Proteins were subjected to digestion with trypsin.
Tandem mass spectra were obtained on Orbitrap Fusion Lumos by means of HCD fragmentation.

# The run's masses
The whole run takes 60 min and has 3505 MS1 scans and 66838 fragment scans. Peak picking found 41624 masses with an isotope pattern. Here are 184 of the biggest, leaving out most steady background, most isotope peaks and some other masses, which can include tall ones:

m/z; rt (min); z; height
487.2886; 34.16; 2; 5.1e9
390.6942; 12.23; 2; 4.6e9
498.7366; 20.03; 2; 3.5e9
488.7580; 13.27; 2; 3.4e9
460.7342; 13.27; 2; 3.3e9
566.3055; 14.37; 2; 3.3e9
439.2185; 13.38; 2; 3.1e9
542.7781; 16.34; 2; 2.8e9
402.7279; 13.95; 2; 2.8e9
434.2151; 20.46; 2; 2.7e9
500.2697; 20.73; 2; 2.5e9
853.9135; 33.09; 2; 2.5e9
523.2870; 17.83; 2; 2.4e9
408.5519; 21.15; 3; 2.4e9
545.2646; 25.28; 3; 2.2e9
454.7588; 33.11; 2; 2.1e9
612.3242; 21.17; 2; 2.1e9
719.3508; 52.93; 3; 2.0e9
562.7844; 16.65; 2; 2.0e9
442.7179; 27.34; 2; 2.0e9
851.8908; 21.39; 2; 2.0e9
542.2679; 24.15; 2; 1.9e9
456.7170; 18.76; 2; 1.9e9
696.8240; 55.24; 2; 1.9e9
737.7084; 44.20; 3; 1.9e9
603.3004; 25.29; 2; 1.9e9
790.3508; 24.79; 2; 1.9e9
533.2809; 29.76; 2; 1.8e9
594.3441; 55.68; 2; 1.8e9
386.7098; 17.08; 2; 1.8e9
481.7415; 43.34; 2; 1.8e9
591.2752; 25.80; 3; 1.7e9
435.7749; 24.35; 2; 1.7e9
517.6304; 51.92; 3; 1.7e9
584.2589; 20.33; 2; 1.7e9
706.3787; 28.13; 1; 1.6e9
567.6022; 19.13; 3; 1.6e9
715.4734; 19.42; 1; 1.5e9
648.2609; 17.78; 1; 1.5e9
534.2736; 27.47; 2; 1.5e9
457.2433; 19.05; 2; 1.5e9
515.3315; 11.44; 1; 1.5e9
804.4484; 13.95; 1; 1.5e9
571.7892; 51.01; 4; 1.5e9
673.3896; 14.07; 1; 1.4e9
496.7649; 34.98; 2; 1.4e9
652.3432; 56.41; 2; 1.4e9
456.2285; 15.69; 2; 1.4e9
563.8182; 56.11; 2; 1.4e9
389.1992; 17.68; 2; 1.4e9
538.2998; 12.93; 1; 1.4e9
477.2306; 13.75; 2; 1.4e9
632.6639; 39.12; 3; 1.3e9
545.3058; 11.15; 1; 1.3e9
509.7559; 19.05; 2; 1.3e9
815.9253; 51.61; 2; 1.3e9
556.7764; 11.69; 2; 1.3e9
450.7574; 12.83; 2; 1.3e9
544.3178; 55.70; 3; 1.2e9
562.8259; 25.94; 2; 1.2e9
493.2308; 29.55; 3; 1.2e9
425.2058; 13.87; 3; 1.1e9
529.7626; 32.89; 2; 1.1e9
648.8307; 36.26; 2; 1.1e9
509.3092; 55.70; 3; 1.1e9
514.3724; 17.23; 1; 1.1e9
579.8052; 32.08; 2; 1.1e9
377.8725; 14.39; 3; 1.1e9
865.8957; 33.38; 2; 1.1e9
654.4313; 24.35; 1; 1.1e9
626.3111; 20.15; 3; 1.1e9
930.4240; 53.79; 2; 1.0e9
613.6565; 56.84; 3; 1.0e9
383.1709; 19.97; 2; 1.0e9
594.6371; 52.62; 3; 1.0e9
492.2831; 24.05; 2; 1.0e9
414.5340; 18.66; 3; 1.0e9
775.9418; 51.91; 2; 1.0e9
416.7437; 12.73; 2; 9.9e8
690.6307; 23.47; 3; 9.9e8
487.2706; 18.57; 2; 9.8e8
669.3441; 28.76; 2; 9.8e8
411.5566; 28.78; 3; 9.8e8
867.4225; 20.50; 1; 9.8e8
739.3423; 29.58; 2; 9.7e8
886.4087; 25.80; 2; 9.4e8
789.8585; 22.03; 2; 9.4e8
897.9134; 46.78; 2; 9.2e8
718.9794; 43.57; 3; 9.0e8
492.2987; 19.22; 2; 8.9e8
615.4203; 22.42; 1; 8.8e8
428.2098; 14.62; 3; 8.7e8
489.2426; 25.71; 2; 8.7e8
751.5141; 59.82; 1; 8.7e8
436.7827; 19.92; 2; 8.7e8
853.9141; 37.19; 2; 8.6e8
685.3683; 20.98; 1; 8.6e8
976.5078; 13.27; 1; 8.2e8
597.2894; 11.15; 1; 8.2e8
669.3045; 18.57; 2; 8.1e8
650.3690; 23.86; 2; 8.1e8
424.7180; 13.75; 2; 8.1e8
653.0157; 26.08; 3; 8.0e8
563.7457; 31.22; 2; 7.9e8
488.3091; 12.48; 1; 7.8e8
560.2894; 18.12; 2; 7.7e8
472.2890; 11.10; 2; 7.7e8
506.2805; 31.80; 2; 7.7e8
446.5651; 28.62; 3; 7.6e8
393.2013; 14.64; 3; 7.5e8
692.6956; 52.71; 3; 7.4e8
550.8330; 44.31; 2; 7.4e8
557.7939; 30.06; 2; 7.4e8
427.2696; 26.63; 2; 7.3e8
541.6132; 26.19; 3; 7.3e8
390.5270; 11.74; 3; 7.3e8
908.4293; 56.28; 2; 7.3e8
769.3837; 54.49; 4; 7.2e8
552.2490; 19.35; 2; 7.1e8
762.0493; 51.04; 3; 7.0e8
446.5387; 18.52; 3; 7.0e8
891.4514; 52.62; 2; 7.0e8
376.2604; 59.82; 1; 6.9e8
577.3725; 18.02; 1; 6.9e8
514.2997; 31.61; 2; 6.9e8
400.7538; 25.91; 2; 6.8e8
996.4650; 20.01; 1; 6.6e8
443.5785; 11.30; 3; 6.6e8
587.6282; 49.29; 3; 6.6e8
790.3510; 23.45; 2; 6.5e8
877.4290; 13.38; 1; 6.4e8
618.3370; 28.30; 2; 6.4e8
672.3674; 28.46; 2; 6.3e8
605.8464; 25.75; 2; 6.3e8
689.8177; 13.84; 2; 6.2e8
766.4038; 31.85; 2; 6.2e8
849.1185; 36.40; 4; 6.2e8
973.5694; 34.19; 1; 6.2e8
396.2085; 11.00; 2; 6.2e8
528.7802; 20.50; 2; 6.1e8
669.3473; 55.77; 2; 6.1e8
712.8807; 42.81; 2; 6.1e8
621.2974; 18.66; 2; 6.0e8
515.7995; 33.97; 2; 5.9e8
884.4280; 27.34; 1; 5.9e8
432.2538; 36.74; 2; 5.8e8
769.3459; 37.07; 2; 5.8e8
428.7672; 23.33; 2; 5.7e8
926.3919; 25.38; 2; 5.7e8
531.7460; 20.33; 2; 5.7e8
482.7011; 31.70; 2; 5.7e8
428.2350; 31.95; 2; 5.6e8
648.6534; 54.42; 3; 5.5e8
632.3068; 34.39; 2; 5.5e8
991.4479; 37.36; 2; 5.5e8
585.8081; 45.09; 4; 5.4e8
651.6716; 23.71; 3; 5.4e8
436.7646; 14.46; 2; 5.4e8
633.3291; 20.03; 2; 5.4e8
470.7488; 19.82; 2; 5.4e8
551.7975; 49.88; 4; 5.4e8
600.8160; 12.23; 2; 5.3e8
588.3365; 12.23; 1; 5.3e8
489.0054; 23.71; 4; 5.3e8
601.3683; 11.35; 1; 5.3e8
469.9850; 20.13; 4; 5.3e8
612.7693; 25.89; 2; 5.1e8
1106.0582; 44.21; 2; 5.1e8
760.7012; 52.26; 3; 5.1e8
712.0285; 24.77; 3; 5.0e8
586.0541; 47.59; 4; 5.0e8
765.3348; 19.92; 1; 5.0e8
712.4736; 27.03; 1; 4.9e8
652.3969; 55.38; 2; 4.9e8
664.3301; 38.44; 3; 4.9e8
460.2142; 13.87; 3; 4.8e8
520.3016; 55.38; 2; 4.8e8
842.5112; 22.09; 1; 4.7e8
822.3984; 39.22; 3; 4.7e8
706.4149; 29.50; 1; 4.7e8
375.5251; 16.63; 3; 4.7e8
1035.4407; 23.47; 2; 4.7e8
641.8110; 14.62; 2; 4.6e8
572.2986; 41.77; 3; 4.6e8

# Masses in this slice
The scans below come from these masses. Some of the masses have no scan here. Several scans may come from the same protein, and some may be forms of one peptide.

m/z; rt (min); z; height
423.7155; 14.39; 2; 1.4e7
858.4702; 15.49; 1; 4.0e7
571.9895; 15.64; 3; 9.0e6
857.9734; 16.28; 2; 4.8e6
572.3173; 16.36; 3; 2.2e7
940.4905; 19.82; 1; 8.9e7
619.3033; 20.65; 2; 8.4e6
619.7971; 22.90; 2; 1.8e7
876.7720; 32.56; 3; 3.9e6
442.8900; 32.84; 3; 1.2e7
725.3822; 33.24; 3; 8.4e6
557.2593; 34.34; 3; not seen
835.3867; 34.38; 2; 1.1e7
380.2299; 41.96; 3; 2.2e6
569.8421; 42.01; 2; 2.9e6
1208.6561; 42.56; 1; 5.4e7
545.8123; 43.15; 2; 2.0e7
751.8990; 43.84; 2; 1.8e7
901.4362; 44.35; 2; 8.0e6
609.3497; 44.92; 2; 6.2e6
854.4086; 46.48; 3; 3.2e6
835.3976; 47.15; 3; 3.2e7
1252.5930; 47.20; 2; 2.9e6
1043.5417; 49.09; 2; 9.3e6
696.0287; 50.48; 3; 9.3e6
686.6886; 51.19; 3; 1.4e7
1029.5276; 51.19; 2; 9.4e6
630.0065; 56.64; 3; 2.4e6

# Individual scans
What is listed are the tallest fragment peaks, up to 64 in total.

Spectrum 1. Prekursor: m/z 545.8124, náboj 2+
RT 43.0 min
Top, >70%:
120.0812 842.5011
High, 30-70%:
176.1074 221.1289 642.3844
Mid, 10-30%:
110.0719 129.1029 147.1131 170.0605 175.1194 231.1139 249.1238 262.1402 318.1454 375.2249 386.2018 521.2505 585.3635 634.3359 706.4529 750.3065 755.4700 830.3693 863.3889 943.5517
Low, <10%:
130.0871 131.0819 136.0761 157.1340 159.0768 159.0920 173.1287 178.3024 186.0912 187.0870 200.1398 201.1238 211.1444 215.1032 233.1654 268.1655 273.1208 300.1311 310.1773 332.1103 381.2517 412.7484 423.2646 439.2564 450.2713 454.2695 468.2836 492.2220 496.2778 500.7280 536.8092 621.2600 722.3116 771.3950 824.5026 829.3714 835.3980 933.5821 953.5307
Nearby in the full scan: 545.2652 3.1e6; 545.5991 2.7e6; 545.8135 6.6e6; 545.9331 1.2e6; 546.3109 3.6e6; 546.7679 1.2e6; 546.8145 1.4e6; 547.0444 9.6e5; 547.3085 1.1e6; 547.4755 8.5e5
Peak assignments: 842.5011 (y(8)), 120.0812 (Imm-F), 642.3844 (y(6)), 221.1289 (a(2)), 943.5517 (y(9)), 249.1238 (b(2)), 318.1454 (b(3)-18), 585.3635 (y(5)), 755.4700 (y(7)), 231.1139 (b(2)-18), 375.2249 (y(3)), 262.1402 (y(2)), 147.1131 (y(1)), 129.1029 (y(1)-18), 173.1287 (int. SL-28), 268.1655 (int. LGP), 201.1238 (int. SL), 412.7484 (y(8)-18^2), 130.0871 (y(1)-17), 439.2564 (int. PLLD), 211.1444 (int. PL), 381.2517 (int. LGPL), 536.8092 (p-18^2)
Best match: FTSLGPLLDK, probability 99%
Probable co-eluting peptide: RYGDEELHLC(cam)VSR [z=3] - 175.1194 (y(1)), 492.2220 (b(4)), 521.2505 (y(4)), 634.3359 (y(5)), 750.3065 (b(6)), 771.3950 (y(6)), 863.3889 (b(7))

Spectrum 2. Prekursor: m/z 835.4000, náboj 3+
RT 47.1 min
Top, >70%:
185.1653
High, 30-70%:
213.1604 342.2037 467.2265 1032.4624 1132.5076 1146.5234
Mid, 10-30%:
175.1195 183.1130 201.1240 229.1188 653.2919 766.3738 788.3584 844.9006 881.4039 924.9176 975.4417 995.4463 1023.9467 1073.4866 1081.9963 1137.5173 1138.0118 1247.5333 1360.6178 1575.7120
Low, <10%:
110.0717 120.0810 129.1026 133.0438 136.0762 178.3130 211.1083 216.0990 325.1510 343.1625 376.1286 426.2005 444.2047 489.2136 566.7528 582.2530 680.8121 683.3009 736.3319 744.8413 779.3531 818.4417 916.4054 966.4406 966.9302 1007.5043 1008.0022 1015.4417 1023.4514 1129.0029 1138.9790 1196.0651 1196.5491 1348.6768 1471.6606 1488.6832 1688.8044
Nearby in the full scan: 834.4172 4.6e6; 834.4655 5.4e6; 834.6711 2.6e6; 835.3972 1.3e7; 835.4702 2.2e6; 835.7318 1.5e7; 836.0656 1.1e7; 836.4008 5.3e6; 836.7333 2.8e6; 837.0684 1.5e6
Peak assignments: 185.1653 (a(2)), 213.1604 (b(2)), 1032.4624 (y(17)^2), 1146.5234 (y(19)^2), 342.2037 (b(3)), 1132.5076 (y(9)), 467.2265 (y(3)), 924.9176 (y(15)^2), 975.4417 (y(16)^2), 1081.9963 (y(18)^2), 788.3584 (y(13)^2), 1247.5333 (y(10)), 1138.0118 (y(19)-17^2), 1023.9467 (y(17)-17^2), 995.4463 (y(8)), 766.3738 (y(6)), 1575.7120 (y(13)), 1360.6178 (y(11)), 201.1240 (int. LS), 1137.5173 (y(19)-18^2), 175.1195 (y(1)), 229.1188 (int. VE), 844.9006 (y(14)^2), 653.2919 (y(5)), 881.4039 (y(7)), 1073.4866 (y(18)-17^2), 183.1130 (int. LS-18), 1023.4514 (y(17)-18^2), 582.2530 (y(4)), 916.4054 (y(15)-17^2), 216.0990 (int. NT), 1488.6832 (y(12)), 136.0762 (Imm-Y), 966.9302 (y(16)-17^2), 1688.8044 (y(14)), 966.4406 (y(16)-18^2), 110.0717 (Imm-H), 376.1286 (int. NTC(cam)), 133.0438 (Imm-C(cam)), 779.3531 (y(13)-18^2), 736.3319 (y(12)-17^2), 325.1510 (int. EVN-18), 744.8413 (y(12)^2), 566.7528 (y(9)^2), 343.1625 (int. EVN), 1471.6606 (y(12)-17), 211.1083 (int. VE-18), 680.8121 (y(11)^2), 489.2136 (int. NTC(cam)L)
Best match: LVEVNTC(cam)LSQLDHNDLADYER, probability 99%

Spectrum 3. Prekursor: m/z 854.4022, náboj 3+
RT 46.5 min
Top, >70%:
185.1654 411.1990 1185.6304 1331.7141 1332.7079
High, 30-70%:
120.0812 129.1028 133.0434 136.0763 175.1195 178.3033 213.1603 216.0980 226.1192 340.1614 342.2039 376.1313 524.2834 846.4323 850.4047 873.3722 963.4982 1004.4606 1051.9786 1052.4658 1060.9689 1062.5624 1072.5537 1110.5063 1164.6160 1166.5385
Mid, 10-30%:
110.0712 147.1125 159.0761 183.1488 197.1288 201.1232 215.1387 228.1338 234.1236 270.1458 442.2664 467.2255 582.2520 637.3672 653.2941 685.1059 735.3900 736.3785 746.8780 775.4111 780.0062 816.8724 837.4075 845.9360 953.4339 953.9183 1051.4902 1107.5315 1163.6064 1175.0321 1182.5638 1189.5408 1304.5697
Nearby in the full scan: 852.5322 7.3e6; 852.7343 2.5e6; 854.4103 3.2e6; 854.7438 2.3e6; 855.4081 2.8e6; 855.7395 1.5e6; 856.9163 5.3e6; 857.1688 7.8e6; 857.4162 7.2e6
Compared with scan 2, the neutral mass is about 57.01 Da heavier. The peaks in common include that scan's b(2), b(3), y(1), y(3), y(4) and y(5). Shifted by that mass, divided by the ion's charge: that scan's y(8) to 1052.4658, y(9) to 1189.5408, y(13)^2 to 816.8724, y(15)^2 to 953.4339, y(17)^2 to 1060.9689.
Peak assignments: 185.1654 (a(2)), 213.1603 (b(2)), 175.1195 (y(1)), 133.0434 (Imm-C(cam)), 1052.4658 (y(8)), 136.0763 (Imm-Y), 1060.9689 (y(17)^2), 1051.9786 (y(17)-18^2), 342.2039 (b(3)), 1110.5063 (y(18)^2), 376.1313 (int. NTC(cam)), 953.4339 (y(15)^2), 467.2255 (y(3)), 110.0712 (Imm-H), 442.2664 (int. LSQL), 1175.0321 (y(19)^2), 1189.5408 (y(9)), 1304.5697 (y(10)), 816.8724 (y(13)^2), 582.2520 (y(4)), 653.2941 (y(5))
Best match: LVEVNTC(cam)LSQLDHND(cam)LADYER, probability 70%

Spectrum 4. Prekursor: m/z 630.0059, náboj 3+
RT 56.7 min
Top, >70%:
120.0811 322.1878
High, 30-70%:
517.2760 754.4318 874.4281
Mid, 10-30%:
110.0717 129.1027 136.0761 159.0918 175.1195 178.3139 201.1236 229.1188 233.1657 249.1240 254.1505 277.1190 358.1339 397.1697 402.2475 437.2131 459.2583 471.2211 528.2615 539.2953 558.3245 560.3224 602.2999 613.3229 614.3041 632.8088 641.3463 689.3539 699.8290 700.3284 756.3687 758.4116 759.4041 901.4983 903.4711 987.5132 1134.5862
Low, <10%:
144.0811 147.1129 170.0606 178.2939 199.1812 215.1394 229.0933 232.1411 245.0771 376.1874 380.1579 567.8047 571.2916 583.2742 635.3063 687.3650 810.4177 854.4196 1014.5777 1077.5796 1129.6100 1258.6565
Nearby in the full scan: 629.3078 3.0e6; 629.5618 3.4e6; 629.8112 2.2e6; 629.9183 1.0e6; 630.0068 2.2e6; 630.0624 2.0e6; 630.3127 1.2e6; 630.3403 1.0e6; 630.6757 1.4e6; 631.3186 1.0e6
Peak assignments: 120.0811 (Imm-F), 874.4281 (y(8)), 517.2760 (y(5)), 754.4318 (b(7)), 901.4983 (b(8)), 641.3463 (b(6)), 759.4041 (y(7)), 402.2475 (y(4)), 1134.5862 (y(10)), 175.1195 (y(1)), 987.5132 (y(9)), 201.1236 (int. ID-28), 254.1505 (b(3)-17), 528.2615 (b(5)), 229.1188 (int. ID), 1258.6565 (b(11)), 232.1411 (y(2)), 376.1874 (int. FID), 1014.5777 (b(9)), 245.0771 (int. DE), 1129.6100 (b(10))
Best match: KAAPC(cam)IIFIDEIDAVGR, probability 99%

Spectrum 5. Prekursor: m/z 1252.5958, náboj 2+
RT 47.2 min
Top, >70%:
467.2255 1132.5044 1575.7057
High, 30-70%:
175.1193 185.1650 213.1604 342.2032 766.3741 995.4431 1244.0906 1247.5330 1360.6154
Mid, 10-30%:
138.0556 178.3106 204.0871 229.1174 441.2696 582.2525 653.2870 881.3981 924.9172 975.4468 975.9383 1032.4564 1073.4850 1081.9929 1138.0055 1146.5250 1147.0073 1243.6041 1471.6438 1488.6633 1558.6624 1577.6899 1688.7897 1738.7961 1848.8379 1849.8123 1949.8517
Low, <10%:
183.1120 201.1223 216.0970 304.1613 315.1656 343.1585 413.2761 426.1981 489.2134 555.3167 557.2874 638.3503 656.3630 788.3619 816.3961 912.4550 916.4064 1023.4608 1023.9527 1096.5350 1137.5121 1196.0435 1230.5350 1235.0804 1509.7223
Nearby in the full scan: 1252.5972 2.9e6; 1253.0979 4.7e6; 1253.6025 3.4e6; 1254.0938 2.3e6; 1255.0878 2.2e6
The same neutral mass as scan 2, in a different charge state and at about the same time. The peaks in common include that scan's y(13), y(13)^2, y(14), y(15)^2, y(16)^2, y(17)^2, y(18)^2 and y(19)^2.
Peak assignments: 1132.5044 (y(9)), 467.2255 (y(3)), 1575.7057 (y(13)), 342.2032 (b(3)), 766.3741 (y(6)), 1247.5330 (y(10)), 213.1604 (b(2)), 1244.0906 (p-17^2), 1360.6154 (y(11)), 995.4431 (y(8)), 185.1650 (a(2)), 175.1193 (y(1)), 1688.7897 (y(14)), 653.2870 (y(5)), 1081.9929 (y(18)^2), 1146.5250 (y(19)^2), 1032.4564 (y(17)^2), 582.2525 (y(4)), 881.3981 (y(7)), 1848.8379 (y(15)), 1488.6633 (y(12)), 1138.0055 (y(19)-17^2), 975.4468 (y(16)^2), 1558.6624 (y(13)-17), 1243.6041 (p-18^2), 1949.8517 (y(16)), 441.2696 (b(4)), 1738.7961 (b(15)), 1471.6438 (y(12)-17), 229.1174 (int. VE), 1073.4850 (y(18)-17^2), 924.9172 (y(15)^2), 656.3630 (b(6)), 1023.9527 (y(17)-17^2), 1509.7223 (b(13)), 816.3961 (b(7)), 1137.5121 (y(19)-18^2), 183.1120 (int. LS-18), 638.3503 (b(6)-18), 216.0970 (int. NT), 555.3167 (b(5)), 788.3619 (y(13)^2), 304.1613 (y(2)), 201.1223 (int. LS), 916.4064 (y(15)-17^2), 1196.0435 (y(20)^2), 413.2761 (a(4)), 489.2134 (int. NTC(cam)L), 315.1656 (int. VNT), 912.4550 (b(8)-17), 1023.4608 (y(17)-18^2)
Best match: LVEVNTC(cam)LSQLDHNDLADYER, probability 99%

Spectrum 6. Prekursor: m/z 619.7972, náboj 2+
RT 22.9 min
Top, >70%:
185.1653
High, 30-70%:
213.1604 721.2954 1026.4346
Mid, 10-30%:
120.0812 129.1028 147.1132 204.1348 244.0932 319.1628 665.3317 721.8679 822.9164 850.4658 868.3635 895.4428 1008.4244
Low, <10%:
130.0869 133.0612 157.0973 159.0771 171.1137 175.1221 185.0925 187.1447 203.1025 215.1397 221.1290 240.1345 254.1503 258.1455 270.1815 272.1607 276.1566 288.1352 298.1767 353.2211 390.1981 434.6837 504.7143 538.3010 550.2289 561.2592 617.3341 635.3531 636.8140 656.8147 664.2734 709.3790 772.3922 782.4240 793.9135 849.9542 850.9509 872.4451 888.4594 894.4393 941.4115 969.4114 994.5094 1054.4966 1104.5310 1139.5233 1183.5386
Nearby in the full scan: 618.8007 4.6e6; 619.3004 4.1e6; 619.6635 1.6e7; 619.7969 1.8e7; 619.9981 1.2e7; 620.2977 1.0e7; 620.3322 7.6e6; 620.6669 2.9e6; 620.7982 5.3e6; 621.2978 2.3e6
Peak assignments: 185.1653 (a(2)), 1026.4346 (y(10)), 213.1604 (b(2)), 721.2954 (y(7)), 129.1028 (y(1)-18), 868.3635 (y(8)), 319.1628 (y(3)), 147.1132 (y(1)), 1008.4244 (y(10)-18), 204.1348 (y(2)), 244.0932 (int. AN(deam)G), 120.0812 (Imm-F), 550.2289 (y(5)), 130.0869 (y(1)-17), 270.1815 (b(3)), 390.1981 (y(4)), 969.4114 (y(9)), 1139.5233 (y(11)), 664.2734 (y(6)), 504.7143 (y(10)-18^2), 561.2592 (y(11)-18^2), 434.6837 (y(8)^2), 254.1503 (int. LGT-18), 272.1607 (int. LGT), 159.0771 (int. GT), 171.1137 (int. LG), 353.2211 (b(4)-18)
Best match: VLGTFGNC(cam)AN(deam)GK, probability 99%

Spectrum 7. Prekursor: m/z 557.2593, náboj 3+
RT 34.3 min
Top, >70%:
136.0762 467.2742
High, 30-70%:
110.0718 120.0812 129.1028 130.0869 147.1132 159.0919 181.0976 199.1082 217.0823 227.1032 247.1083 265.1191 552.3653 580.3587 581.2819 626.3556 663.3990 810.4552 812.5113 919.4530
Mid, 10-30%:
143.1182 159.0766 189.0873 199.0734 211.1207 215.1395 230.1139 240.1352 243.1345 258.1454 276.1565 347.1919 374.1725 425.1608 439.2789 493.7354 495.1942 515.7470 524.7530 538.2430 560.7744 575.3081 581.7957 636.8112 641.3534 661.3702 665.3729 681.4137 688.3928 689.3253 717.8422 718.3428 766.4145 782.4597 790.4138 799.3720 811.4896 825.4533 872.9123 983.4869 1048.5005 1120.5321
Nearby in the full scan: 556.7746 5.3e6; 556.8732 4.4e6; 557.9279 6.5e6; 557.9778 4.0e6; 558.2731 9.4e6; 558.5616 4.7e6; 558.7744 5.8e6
Peak assignments: 136.0762 (Imm-Y), 129.1028 (y(1)-18), 147.1132 (y(1)), 265.1191 (a(2)), 159.0919 (Imm-W), 130.0869 (y(1)-17), 919.4530 (y(7)), 689.3253 (y(11)^2), 258.1454 (y(2)-18), 515.7470 (y(8)-18^2), 1048.5005 (y(8)), 661.3702 (y(5)), 636.8112 (y(10)-18^2), 790.4138 (y(6)), 276.1565 (y(2)), 347.1919 (y(3)), 524.7530 (y(8)^2)
Best match: EYSELEEEWKAEK, probability 99%

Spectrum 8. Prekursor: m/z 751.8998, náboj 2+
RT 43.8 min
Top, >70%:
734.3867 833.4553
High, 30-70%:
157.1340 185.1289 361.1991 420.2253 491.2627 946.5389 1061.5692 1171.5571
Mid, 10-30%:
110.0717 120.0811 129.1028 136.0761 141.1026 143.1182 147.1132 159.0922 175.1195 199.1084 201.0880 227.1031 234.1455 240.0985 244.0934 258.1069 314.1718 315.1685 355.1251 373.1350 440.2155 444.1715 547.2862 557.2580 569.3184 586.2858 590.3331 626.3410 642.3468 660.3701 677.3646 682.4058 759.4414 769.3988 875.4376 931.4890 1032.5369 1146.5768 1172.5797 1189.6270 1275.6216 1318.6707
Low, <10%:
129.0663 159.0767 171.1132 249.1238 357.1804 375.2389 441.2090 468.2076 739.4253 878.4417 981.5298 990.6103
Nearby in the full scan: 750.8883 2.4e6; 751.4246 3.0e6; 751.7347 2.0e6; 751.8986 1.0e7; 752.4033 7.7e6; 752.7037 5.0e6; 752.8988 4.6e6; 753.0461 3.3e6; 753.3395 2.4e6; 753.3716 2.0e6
Peak assignments: 734.3867 (y(7)), 833.4553 (y(8)), 1061.5692 (y(10)), 185.1289 (b(2)), 491.2627 (y(4)), 420.2253 (y(3)), 946.5389 (y(9)), 157.1340 (a(2)), 557.2580 (b(5)), 234.1455 (y(2)), 355.1251 (int. EQD-18), 1189.6270 (y(11)), 240.0985 (int. EQ-18), 314.1718 (b(3)), 129.1028 (y(1)-18), 147.1132 (y(1)), 373.1350 (int. EQD), 143.1182 (int. VA-28), 677.3646 (y(6)), 159.0922 (Imm-W), 444.1715 (int. AEQD), 244.0934 (int. QD), 315.1685 (int. GSVA), 1318.6707 (y(12)), 258.1069 (int. EQ), 201.0880 (int. AE), 590.3331 (y(5)), 171.1132 (int. VA), 357.1804 (int. QDI)
Best match: LAEQDIVGSVAWSK, probability 99%

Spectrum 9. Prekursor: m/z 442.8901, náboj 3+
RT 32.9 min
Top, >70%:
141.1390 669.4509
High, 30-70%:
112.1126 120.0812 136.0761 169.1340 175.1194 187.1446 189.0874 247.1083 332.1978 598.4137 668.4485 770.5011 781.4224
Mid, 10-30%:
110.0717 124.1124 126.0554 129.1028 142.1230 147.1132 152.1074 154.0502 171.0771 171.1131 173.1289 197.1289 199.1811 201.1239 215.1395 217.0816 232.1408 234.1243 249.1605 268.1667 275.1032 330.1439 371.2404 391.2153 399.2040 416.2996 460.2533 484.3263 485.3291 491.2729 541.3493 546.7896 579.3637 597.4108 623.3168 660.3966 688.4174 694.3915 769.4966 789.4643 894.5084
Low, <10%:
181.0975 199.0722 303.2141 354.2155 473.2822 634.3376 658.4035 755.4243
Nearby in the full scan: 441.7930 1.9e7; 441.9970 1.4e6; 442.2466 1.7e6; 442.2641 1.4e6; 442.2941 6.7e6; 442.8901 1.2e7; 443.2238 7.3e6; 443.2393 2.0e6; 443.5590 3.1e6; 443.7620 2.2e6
Peak assignments: 781.4224 (y(6)), 136.0761 (Imm-Y), 175.1194 (y(1)), 579.3637 (y(4)), 694.3915 (y(5)), 391.2153 (y(6)^2), 894.5084 (y(7)), 416.2996 (y(3)), 303.2141 (y(2))
Best match: NEEGLSDYLKR at M+3, probability 35%; or N(deam)EEGLSDYLKR at M+2, probability 30%; or GC(cam)AEKSDYIRK, probability 25%

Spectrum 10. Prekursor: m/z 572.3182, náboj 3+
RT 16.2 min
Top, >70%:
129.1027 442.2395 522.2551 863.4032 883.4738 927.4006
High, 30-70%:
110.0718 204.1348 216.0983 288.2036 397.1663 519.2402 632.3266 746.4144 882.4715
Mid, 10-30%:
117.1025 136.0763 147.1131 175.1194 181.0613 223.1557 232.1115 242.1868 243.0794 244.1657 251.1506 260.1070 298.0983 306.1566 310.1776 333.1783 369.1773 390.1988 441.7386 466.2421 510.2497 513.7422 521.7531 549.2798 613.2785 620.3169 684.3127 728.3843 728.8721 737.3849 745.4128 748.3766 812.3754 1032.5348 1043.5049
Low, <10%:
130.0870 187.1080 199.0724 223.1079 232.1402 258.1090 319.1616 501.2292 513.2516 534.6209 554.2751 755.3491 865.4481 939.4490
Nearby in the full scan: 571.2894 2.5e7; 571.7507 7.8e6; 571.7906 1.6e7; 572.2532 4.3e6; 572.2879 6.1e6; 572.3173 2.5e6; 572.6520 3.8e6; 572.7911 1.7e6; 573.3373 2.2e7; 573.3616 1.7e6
Peak assignments: 129.1027 (y(1)-18), 204.1348 (y(2)), 728.8721 (y(14)-17^2), 147.1131 (y(1)), 737.3849 (y(14)^2), 242.1868 (b(2)), 728.3843 (y(14)-18^2), 1032.5348 (y(10)), 319.1616 (y(3)), 187.1080 (y(2)-17), 130.0870 (y(1)-17), 534.6209 (y(15)^3)
Best match: LKQELASGALKQEN(deam)GK, probability 65%

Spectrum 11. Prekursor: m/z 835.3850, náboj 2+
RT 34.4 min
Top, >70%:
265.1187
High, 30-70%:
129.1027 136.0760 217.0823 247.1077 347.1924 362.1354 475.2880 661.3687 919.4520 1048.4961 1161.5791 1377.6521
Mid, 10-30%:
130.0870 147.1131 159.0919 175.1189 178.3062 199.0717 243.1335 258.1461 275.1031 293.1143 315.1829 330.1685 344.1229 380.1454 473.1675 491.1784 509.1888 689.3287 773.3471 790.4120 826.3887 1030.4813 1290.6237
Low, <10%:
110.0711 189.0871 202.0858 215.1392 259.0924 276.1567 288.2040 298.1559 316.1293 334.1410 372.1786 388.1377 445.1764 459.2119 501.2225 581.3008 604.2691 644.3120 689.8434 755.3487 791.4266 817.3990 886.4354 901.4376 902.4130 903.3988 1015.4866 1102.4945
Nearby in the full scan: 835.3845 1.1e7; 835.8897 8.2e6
The same neutral mass as scan 7, at another charge and at about the same time. The peaks in common include scan 7's y(1), y(2), y(3), y(5), y(6), y(7), y(8) and y(11)^2.
Peak assignments: 265.1187 (a(2)), 1048.4961 (y(8)), 1161.5791 (y(9)), 1377.6521 (y(11)), 919.4520 (y(7)), 217.0823 (int. SE), 362.1354 (b(3)-18), 661.3687 (y(5)), 347.1924 (y(3)), 136.0760 (Imm-Y), 475.2880 (y(4)), 129.1027 (y(1)-18), 199.0717 (int. SE-18), 790.4120 (y(6)), 147.1131 (y(1)), 491.1784 (b(4)-18), 293.1143 (b(2)), 1290.6237 (y(10)), 689.3287 (y(11)^2), 275.1031 (b(2)-18), 1030.4813 (y(8)-18), 330.1685 (y(3)-17), 315.1829 (int. WK), 243.1335 (int. EL), 380.1454 (b(3)), 258.1461 (y(2)-18), 130.0870 (y(1)-17), 509.1888 (b(4)), 159.0919 (Imm-W), 901.4376 (y(7)-18), 388.1377 (int. EEE), 276.1567 (y(2)), 259.0924 (int. EE), 372.1786 (int. ELE), 189.0871 (int. SE-28), 215.1392 (int. EL-28), 316.1293 (int. EW), 501.2225 (int. ELEE), 459.2119 (int. SELE)
Best match: EYSELEEEWKAEK, probability 99%

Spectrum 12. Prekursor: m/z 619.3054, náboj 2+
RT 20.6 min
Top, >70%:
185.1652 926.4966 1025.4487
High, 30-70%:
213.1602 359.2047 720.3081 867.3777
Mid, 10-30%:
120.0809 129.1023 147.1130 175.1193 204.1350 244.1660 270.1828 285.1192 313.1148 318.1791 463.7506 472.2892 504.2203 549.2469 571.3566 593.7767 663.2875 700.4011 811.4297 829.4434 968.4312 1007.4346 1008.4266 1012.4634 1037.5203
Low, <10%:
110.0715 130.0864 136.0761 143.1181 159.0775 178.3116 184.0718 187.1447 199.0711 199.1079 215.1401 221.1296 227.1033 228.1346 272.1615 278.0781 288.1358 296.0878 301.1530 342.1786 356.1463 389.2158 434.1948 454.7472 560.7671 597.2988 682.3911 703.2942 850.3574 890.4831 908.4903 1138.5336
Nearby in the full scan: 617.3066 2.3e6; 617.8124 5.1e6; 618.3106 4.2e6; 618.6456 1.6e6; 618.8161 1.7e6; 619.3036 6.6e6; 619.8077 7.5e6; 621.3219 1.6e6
Against scan 6, this peptide measures about 0.98 Da lighter. Recurring here: scan 6's b(2), b(3), y(1) and y(2). Shifted by that mass: scan 6's y(3) to 318.1791, y(4) to 389.2158, y(5) to 549.2469, y(6) to 663.2875, y(7) to 720.3081.
Peak assignments: 185.1652 (a(2)), 1025.4487 (y(10)), 720.3081 (y(7)), 867.3777 (y(8)), 213.1602 (b(2)), 120.0809 (Imm-F), 1008.4266 (y(10)-17), 318.1791 (y(3)), 1007.4346 (y(10)-18), 504.2203 (y(10)-18^2), 663.2875 (y(6)), 129.1023 (y(1)-18), 204.1350 (y(2)), 549.2469 (y(5)), 968.4312 (y(9)), 270.1828 (b(3)), 147.1130 (y(1)), 389.2158 (y(4)), 434.1948 (y(8)^2), 1138.5336 (y(11)), 703.2942 (y(7)-17), 850.3574 (y(8)-17), 560.7671 (y(11)-18^2), 272.1615 (int. LGT), 301.1530 (y(3)-17), 130.0864 (y(1)-17), 159.0775 (int. GT)
Best match: VLGTFGNC(cam)ANGK, probability 99%

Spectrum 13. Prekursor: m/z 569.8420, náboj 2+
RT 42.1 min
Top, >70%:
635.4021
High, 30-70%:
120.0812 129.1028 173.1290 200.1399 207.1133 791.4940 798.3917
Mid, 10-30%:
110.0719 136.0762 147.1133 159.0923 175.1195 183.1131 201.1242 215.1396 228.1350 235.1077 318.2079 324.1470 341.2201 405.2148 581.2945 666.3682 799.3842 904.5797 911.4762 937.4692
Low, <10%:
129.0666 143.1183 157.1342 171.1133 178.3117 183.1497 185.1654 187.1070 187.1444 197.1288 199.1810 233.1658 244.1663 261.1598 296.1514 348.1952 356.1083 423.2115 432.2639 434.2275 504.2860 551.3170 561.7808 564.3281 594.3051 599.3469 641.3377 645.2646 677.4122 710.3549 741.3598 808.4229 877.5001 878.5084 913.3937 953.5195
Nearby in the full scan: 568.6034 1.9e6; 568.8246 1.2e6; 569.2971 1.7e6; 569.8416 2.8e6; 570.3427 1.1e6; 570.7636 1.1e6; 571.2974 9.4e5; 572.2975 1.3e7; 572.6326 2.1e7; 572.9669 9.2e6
Peak assignments: 635.4021 (y(5)), 120.0812 (Imm-F), 791.4940 (y(7)), 207.1133 (a(2)), 110.0719 (Imm-H), 175.1195 (y(1)), 235.1077 (b(2)), 904.5797 (y(8)), 405.2148 (b(4)), 318.2079 (y(5)^2), 504.2860 (b(5)), 348.1952 (b(3))
Best match: SFLGVPIIHR, probability 95%

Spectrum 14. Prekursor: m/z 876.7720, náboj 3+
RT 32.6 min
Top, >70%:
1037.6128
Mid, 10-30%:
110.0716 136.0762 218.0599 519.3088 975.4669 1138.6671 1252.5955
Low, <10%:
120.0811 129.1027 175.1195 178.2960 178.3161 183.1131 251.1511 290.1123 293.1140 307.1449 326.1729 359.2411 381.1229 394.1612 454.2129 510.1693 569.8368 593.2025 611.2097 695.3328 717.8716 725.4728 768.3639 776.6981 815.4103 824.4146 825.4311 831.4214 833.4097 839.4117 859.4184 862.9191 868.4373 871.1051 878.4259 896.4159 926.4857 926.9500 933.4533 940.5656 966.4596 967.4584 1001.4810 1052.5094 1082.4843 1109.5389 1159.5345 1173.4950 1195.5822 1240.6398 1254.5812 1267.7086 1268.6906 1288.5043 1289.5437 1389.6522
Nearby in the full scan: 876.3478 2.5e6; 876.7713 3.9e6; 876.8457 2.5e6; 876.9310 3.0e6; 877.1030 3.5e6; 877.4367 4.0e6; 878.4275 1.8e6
Peak assignments: 1252.5955 (y(12)), 110.0716 (Imm-H), 136.0762 (Imm-Y), 967.4584 (y(9)), 1082.4843 (y(10)), 175.1195 (y(1)), 768.3639 (y(7)), 120.0811 (Imm-F), 1389.6522 (y(13)), 695.3328 (y(13)^2), 896.4159 (y(8)), 871.1051 (p-17^3), 1195.5822 (y(11)), 859.4184 (y(16)^2), 1001.4810 (y(18)^2), 831.4214 (b(15)^2)
Best match: LGLQNTHFQTVHGLDAQGQYSSAR, probability 90%

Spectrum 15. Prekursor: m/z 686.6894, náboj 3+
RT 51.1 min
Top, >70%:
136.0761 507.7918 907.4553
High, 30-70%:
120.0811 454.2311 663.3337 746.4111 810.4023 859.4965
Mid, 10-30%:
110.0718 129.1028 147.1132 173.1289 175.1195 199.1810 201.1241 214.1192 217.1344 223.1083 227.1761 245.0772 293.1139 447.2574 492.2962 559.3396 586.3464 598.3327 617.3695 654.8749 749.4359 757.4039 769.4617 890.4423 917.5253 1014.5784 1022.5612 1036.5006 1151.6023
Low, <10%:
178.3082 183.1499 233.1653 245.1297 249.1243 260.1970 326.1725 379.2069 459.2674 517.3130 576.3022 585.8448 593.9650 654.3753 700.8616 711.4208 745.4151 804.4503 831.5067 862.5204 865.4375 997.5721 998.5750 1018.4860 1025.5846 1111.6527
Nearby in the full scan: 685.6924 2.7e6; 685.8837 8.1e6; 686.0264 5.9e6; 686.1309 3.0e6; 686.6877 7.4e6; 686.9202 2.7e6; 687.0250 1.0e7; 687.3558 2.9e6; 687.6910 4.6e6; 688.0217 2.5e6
Peak assignments: no assignments
Best match: not identified

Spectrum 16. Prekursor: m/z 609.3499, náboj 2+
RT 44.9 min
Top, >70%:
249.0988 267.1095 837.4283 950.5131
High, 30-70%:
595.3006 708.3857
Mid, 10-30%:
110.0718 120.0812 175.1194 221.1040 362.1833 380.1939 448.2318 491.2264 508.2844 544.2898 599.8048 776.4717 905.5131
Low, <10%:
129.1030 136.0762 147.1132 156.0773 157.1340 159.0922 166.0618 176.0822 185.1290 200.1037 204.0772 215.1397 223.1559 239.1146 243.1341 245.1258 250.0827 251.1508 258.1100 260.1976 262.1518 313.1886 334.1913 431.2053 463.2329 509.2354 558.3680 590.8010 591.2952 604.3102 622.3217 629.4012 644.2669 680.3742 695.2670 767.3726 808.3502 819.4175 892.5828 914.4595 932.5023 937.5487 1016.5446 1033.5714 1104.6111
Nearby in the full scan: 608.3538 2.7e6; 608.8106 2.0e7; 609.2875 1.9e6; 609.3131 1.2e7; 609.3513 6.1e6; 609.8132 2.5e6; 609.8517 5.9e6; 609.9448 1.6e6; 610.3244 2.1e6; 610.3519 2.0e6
Peak assignments: 544.2898 (y(10)-17^2), 905.5131 (y(8)), 776.4717 (y(7)), 120.0812 (Imm-F), 508.2844 (y(9)-18^2), 629.4012 (y(6)), 157.1340 (a(2)), 1033.5714 (y(9)), 185.1290 (b(2)), 129.1030 (y(1)-18), 147.1132 (y(1)), 1016.5446 (y(9)-17), 558.3680 (y(5)), 260.1976 (y(2)), 1104.6111 (y(10)), 313.1886 (b(3))
Best match: LAQEFANALLK, probability 90%
Probable co-eluting peptide: EHLELFWSR [z=2] - 175.1194 (y(1)), 262.1518 (y(2)), 267.1095 (b(2)), 380.1939 (b(3)), 448.2318 (y(3)), 509.2354 (b(4)), 595.3006 (y(4)), 622.3217 (b(5)), 708.3857 (y(5)), 837.4283 (y(6)), 950.5131 (y(7))

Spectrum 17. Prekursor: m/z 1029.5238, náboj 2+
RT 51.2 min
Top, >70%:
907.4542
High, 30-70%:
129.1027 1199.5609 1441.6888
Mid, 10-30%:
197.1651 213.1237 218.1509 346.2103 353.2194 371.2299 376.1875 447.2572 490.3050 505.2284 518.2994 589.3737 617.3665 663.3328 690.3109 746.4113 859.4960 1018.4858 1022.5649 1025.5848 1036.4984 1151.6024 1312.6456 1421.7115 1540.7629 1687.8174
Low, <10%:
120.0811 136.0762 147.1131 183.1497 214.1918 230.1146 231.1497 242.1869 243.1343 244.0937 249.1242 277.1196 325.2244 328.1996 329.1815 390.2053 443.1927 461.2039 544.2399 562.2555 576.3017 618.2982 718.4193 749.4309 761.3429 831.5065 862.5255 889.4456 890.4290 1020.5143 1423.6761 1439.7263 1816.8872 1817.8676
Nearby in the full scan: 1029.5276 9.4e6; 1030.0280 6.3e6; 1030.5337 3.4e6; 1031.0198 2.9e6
Peak assignments: 907.4542 (y(8)), 1199.5609 (y(10)), 129.1027 (y(1)-18), 1441.6888 (y(12)), 1036.4984 (y(9)), 1312.6456 (y(11)), 663.3328 (y(6)), 1151.6024 (b(9)), 746.4113 (b(6)), 859.4960 (b(7)), 617.3665 (b(5)), 1540.7629 (y(13)), 589.3737 (a(5)), 376.1875 (int. EFV), 371.2299 (b(3)), 505.2284 (int. EFVE), 218.1509 (y(2)), 518.2994 (b(4)), 353.2194 (b(3)-18), 490.3050 (a(4)), 1022.5649 (b(8)), 1687.8174 (y(14)), 1018.4858 (y(9)-18), 346.2103 (y(3)), 690.3109 (int. PFSE(me)SQ), 277.1196 (int. EF), 576.3017 (y(5)), 890.4290 (y(8)-17), 390.2053 (int. IEF), 242.1869 (b(2)), 243.1343 (int. IE), 1423.6761 (y(12)-18), 214.1918 (a(2)), 120.0811 (Imm-F), 147.1131 (y(1)), 461.2039 (int. EPFS), 889.4456 (y(8)-18), 329.1815 (y(3)-17), 249.1242 (int. EF-28), 718.4193 (a(6)), 328.1996 (y(3)-18), 562.2555 (int. PFSE(me)S), 1020.5143 (p-18^2), 136.0762 (Imm-Y)
Best match: KIEFVEIYEPFSE(me)SQAK, probability 40%

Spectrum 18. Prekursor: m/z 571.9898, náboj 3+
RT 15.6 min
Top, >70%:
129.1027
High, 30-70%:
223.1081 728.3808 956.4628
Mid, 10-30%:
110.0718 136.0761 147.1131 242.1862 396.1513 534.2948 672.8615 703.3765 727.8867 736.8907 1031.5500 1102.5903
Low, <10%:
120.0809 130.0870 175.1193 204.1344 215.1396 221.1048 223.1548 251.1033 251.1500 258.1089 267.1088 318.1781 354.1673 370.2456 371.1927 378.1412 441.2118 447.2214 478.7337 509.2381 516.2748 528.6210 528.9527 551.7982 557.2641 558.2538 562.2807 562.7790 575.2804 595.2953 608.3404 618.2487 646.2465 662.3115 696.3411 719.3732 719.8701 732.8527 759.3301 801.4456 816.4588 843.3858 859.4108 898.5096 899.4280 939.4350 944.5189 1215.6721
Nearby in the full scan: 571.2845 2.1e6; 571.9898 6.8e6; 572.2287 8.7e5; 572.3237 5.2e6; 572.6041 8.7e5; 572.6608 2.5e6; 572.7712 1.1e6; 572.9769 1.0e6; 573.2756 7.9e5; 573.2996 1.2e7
Peak assignments: 129.1027 (y(1)-18), 728.3808 (y(14)-17^2), 736.8907 (y(14)^2), 727.8867 (y(14)-18^2), 534.2948 (y(15)^3), 1031.5500 (y(10)), 672.8615 (y(13)^2), 242.1862 (b(2)), 703.3765 (y(6)), 1102.5903 (y(11)), 147.1131 (y(1)), 516.2748 (y(10)^2), 575.2804 (y(5)), 944.5189 (y(9)), 608.3404 (y(12)^2), 551.7982 (y(11)^2), 370.2456 (b(3)), 816.4588 (y(7)), 204.1344 (y(2)), 371.1927 (int. QEL), 558.2538 (y(5)-17), 130.0870 (y(1)-17), 1215.6721 (y(12)), 898.5096 (b(9)), 318.1781 (y(3)), 447.2214 (y(4)), 557.2641 (y(5)-18)
Best match: LKQELASGALKQENGK, probability 99%

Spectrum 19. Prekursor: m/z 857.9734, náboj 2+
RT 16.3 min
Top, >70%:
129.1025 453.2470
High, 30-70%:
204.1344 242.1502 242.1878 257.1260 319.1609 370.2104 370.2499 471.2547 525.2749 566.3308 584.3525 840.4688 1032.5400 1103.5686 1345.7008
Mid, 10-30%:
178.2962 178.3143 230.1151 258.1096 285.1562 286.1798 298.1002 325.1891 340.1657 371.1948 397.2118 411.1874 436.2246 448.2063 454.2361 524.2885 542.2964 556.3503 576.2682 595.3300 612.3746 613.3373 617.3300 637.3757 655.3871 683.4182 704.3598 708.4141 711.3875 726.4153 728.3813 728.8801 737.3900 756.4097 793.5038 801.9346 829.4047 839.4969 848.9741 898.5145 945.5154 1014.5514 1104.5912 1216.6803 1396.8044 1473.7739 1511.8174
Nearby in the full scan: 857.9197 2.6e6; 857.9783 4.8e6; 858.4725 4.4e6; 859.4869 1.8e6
Against scan 18, the neutral mass is about 0.98 Da heavier. Recurring here: scan 18's b(2), b(3), b(9) and y(2). Shifted by that mass: scan 18's y(3) to 319.1609, y(4) to 448.2063, y(5) to 576.2682, y(6) to 704.3598, y(9) to 945.5154.
Peak assignments: 129.1025 (y(1)-18), 1103.5686 (y(11)), 242.1502 (int. GAL), 1032.5400 (y(10)), 319.1609 (y(3)), 204.1344 (y(2)), 1345.7008 (y(13)), 370.2499 (b(3)), 242.1878 (b(2)), 848.9741 (p-18^2), 945.5154 (y(9)), 728.8801 (y(14)-17^2), 576.2682 (y(5)), 1216.6803 (y(12)), 683.4182 (b(6)), 737.3900 (y(14)^2), 756.4097 (b(14)^2), 898.5145 (b(9)), 371.1948 (int. QEL), 448.2063 (y(4)), 1511.8174 (b(14)), 728.3813 (y(14)-18^2), 1473.7739 (y(14)), 704.3598 (y(6)), 612.3746 (b(5)), 436.2246 (y(8)-17^2), 1396.8044 (b(13))
Best match: LKQELASGALKQEN(deam)GK, probability 99%

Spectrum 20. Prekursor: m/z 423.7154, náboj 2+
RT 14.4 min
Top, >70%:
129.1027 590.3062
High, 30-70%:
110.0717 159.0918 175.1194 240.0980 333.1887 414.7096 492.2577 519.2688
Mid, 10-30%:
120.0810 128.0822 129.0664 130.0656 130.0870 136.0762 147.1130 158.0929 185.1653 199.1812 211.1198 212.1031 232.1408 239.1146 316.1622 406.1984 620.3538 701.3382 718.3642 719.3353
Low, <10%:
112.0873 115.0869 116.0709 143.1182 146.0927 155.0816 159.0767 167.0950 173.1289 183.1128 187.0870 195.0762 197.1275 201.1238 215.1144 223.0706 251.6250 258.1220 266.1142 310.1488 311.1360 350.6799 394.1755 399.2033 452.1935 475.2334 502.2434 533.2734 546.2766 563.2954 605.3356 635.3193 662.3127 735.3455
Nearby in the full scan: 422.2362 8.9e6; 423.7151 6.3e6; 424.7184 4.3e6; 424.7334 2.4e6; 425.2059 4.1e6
Peak assignments: 590.3062 (y(5)), 333.1887 (y(3)), 519.2688 (y(4)), 414.7096 (p-18^2), 175.1194 (y(1)), 240.0980 (b(2)-17), 159.0918 (Imm-W), 232.1408 (y(2)), 239.1146 (b(2)-18), 158.0929 (y(1)-17), 701.3382 (y(6)-17), 316.1622 (y(3)-17), 718.3642 (y(6)), 311.1360 (b(3)-17), 258.1220 (int. AW), 215.1144 (y(2)-17), 112.0873 (Imm-R-17), 251.6250 (y(4)-17^2), 310.1488 (b(3)-18), 159.0767 (int. TG), 502.2434 (y(4)-17), 350.6799 (y(6)-18^2)
Best match: QQAWTGR, probability 99%

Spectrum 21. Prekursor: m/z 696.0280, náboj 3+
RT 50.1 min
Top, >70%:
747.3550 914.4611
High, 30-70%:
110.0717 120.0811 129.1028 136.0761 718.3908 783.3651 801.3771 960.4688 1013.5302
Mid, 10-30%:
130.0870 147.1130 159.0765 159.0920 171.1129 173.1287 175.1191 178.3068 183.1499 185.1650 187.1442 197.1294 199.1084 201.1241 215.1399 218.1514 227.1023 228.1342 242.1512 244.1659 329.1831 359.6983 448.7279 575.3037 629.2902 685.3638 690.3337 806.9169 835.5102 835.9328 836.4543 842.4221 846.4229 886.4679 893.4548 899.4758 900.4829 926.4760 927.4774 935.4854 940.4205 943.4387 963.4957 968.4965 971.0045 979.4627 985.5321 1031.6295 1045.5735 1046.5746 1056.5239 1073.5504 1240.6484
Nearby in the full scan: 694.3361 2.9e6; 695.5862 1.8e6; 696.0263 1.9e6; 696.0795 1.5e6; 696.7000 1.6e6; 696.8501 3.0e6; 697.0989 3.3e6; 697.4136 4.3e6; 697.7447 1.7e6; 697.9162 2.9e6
Peak assignments: no assignments
Best match: no confident match

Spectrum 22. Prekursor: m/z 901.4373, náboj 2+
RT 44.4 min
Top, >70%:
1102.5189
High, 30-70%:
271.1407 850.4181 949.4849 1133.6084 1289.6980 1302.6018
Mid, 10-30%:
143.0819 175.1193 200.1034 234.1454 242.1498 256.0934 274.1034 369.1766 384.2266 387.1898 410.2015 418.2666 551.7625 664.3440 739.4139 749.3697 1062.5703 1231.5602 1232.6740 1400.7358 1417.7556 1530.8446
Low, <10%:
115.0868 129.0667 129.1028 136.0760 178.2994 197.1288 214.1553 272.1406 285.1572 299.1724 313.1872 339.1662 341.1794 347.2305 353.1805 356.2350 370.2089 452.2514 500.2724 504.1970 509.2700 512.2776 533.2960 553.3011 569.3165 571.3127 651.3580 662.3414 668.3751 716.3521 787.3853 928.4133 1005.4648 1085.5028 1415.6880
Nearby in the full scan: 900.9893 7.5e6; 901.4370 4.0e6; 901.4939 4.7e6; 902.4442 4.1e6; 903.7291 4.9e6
Peak assignments: 1102.5189 (y(9)), 1302.6018 (y(11)), 274.1034 (b(3)), 1231.5602 (y(10)), 369.1766 (b(4)-18), 256.0934 (b(3)-18), 387.1898 (b(4)), 664.3440 (y(5)), 551.7625 (y(9)^2), 175.1193 (y(1)), 1415.6880 (y(12)), 1005.4648 (y(8)), 1085.5028 (y(9)-17), 500.2724 (b(5)), 553.3011 (b(6)-18), 571.3127 (b(6))
Best match: DGTLIAEPPEDFQVDR, probability 99%

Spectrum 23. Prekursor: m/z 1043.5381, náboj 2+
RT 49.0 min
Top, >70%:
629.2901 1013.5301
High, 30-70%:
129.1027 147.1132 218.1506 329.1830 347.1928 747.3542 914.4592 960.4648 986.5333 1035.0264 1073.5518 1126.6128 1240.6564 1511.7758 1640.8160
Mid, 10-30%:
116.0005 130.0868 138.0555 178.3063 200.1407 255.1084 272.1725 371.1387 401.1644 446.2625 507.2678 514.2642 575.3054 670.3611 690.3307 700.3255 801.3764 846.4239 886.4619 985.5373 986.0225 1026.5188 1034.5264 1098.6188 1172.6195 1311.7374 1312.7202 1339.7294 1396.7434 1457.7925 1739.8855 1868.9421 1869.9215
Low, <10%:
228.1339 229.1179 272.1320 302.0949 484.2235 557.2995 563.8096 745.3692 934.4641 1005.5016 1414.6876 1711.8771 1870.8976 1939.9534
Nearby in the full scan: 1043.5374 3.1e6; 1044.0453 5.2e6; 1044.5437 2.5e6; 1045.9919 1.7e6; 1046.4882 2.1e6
Peak assignments: no assignments
Best match: unidentified

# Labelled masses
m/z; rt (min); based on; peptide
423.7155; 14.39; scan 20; QQAWTGR
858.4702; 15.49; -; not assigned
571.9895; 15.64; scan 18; LKQELASGALKQENGK
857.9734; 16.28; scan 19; LKQELASGALKQEN(deam)GK
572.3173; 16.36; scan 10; LKQELASGALKQEN(deam)GK (uncertain)
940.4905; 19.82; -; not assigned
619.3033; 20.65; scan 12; VLGTFGNC(cam)ANGK
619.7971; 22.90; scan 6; VLGTFGNC(cam)AN(deam)GK
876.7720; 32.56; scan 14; LGLQNTHFQTVHGLDAQGQYSSAR
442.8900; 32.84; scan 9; NEEGLSDYLKR at M+3 (only a guess)
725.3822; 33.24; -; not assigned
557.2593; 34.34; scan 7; EYSELEEEWKAEK
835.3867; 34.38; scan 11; EYSELEEEWKAEK
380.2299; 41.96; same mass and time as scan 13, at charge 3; SFLGVPIIHR
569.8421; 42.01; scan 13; SFLGVPIIHR
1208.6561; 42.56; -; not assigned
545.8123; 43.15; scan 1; FTSLGPLLDK
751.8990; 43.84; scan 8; LAEQDIVGSVAWSK
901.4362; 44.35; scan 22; DGTLIAEPPEDFQVDR
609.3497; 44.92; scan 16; LAQEFANALLK
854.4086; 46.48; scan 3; LVEVNTC(cam)LSQLDHND(cam)LADYER (uncertain)
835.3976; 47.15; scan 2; LVEVNTC(cam)LSQLDHNDLADYER
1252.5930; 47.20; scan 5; LVEVNTC(cam)LSQLDHNDLADYER
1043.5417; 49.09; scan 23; not assigned
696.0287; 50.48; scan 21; not assigned
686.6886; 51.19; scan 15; not assigned
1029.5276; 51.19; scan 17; KIEFVEIYEPFSE(me)SQAK (only a guess)
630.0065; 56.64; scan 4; KAAPC(cam)IIFIDEIDAVGR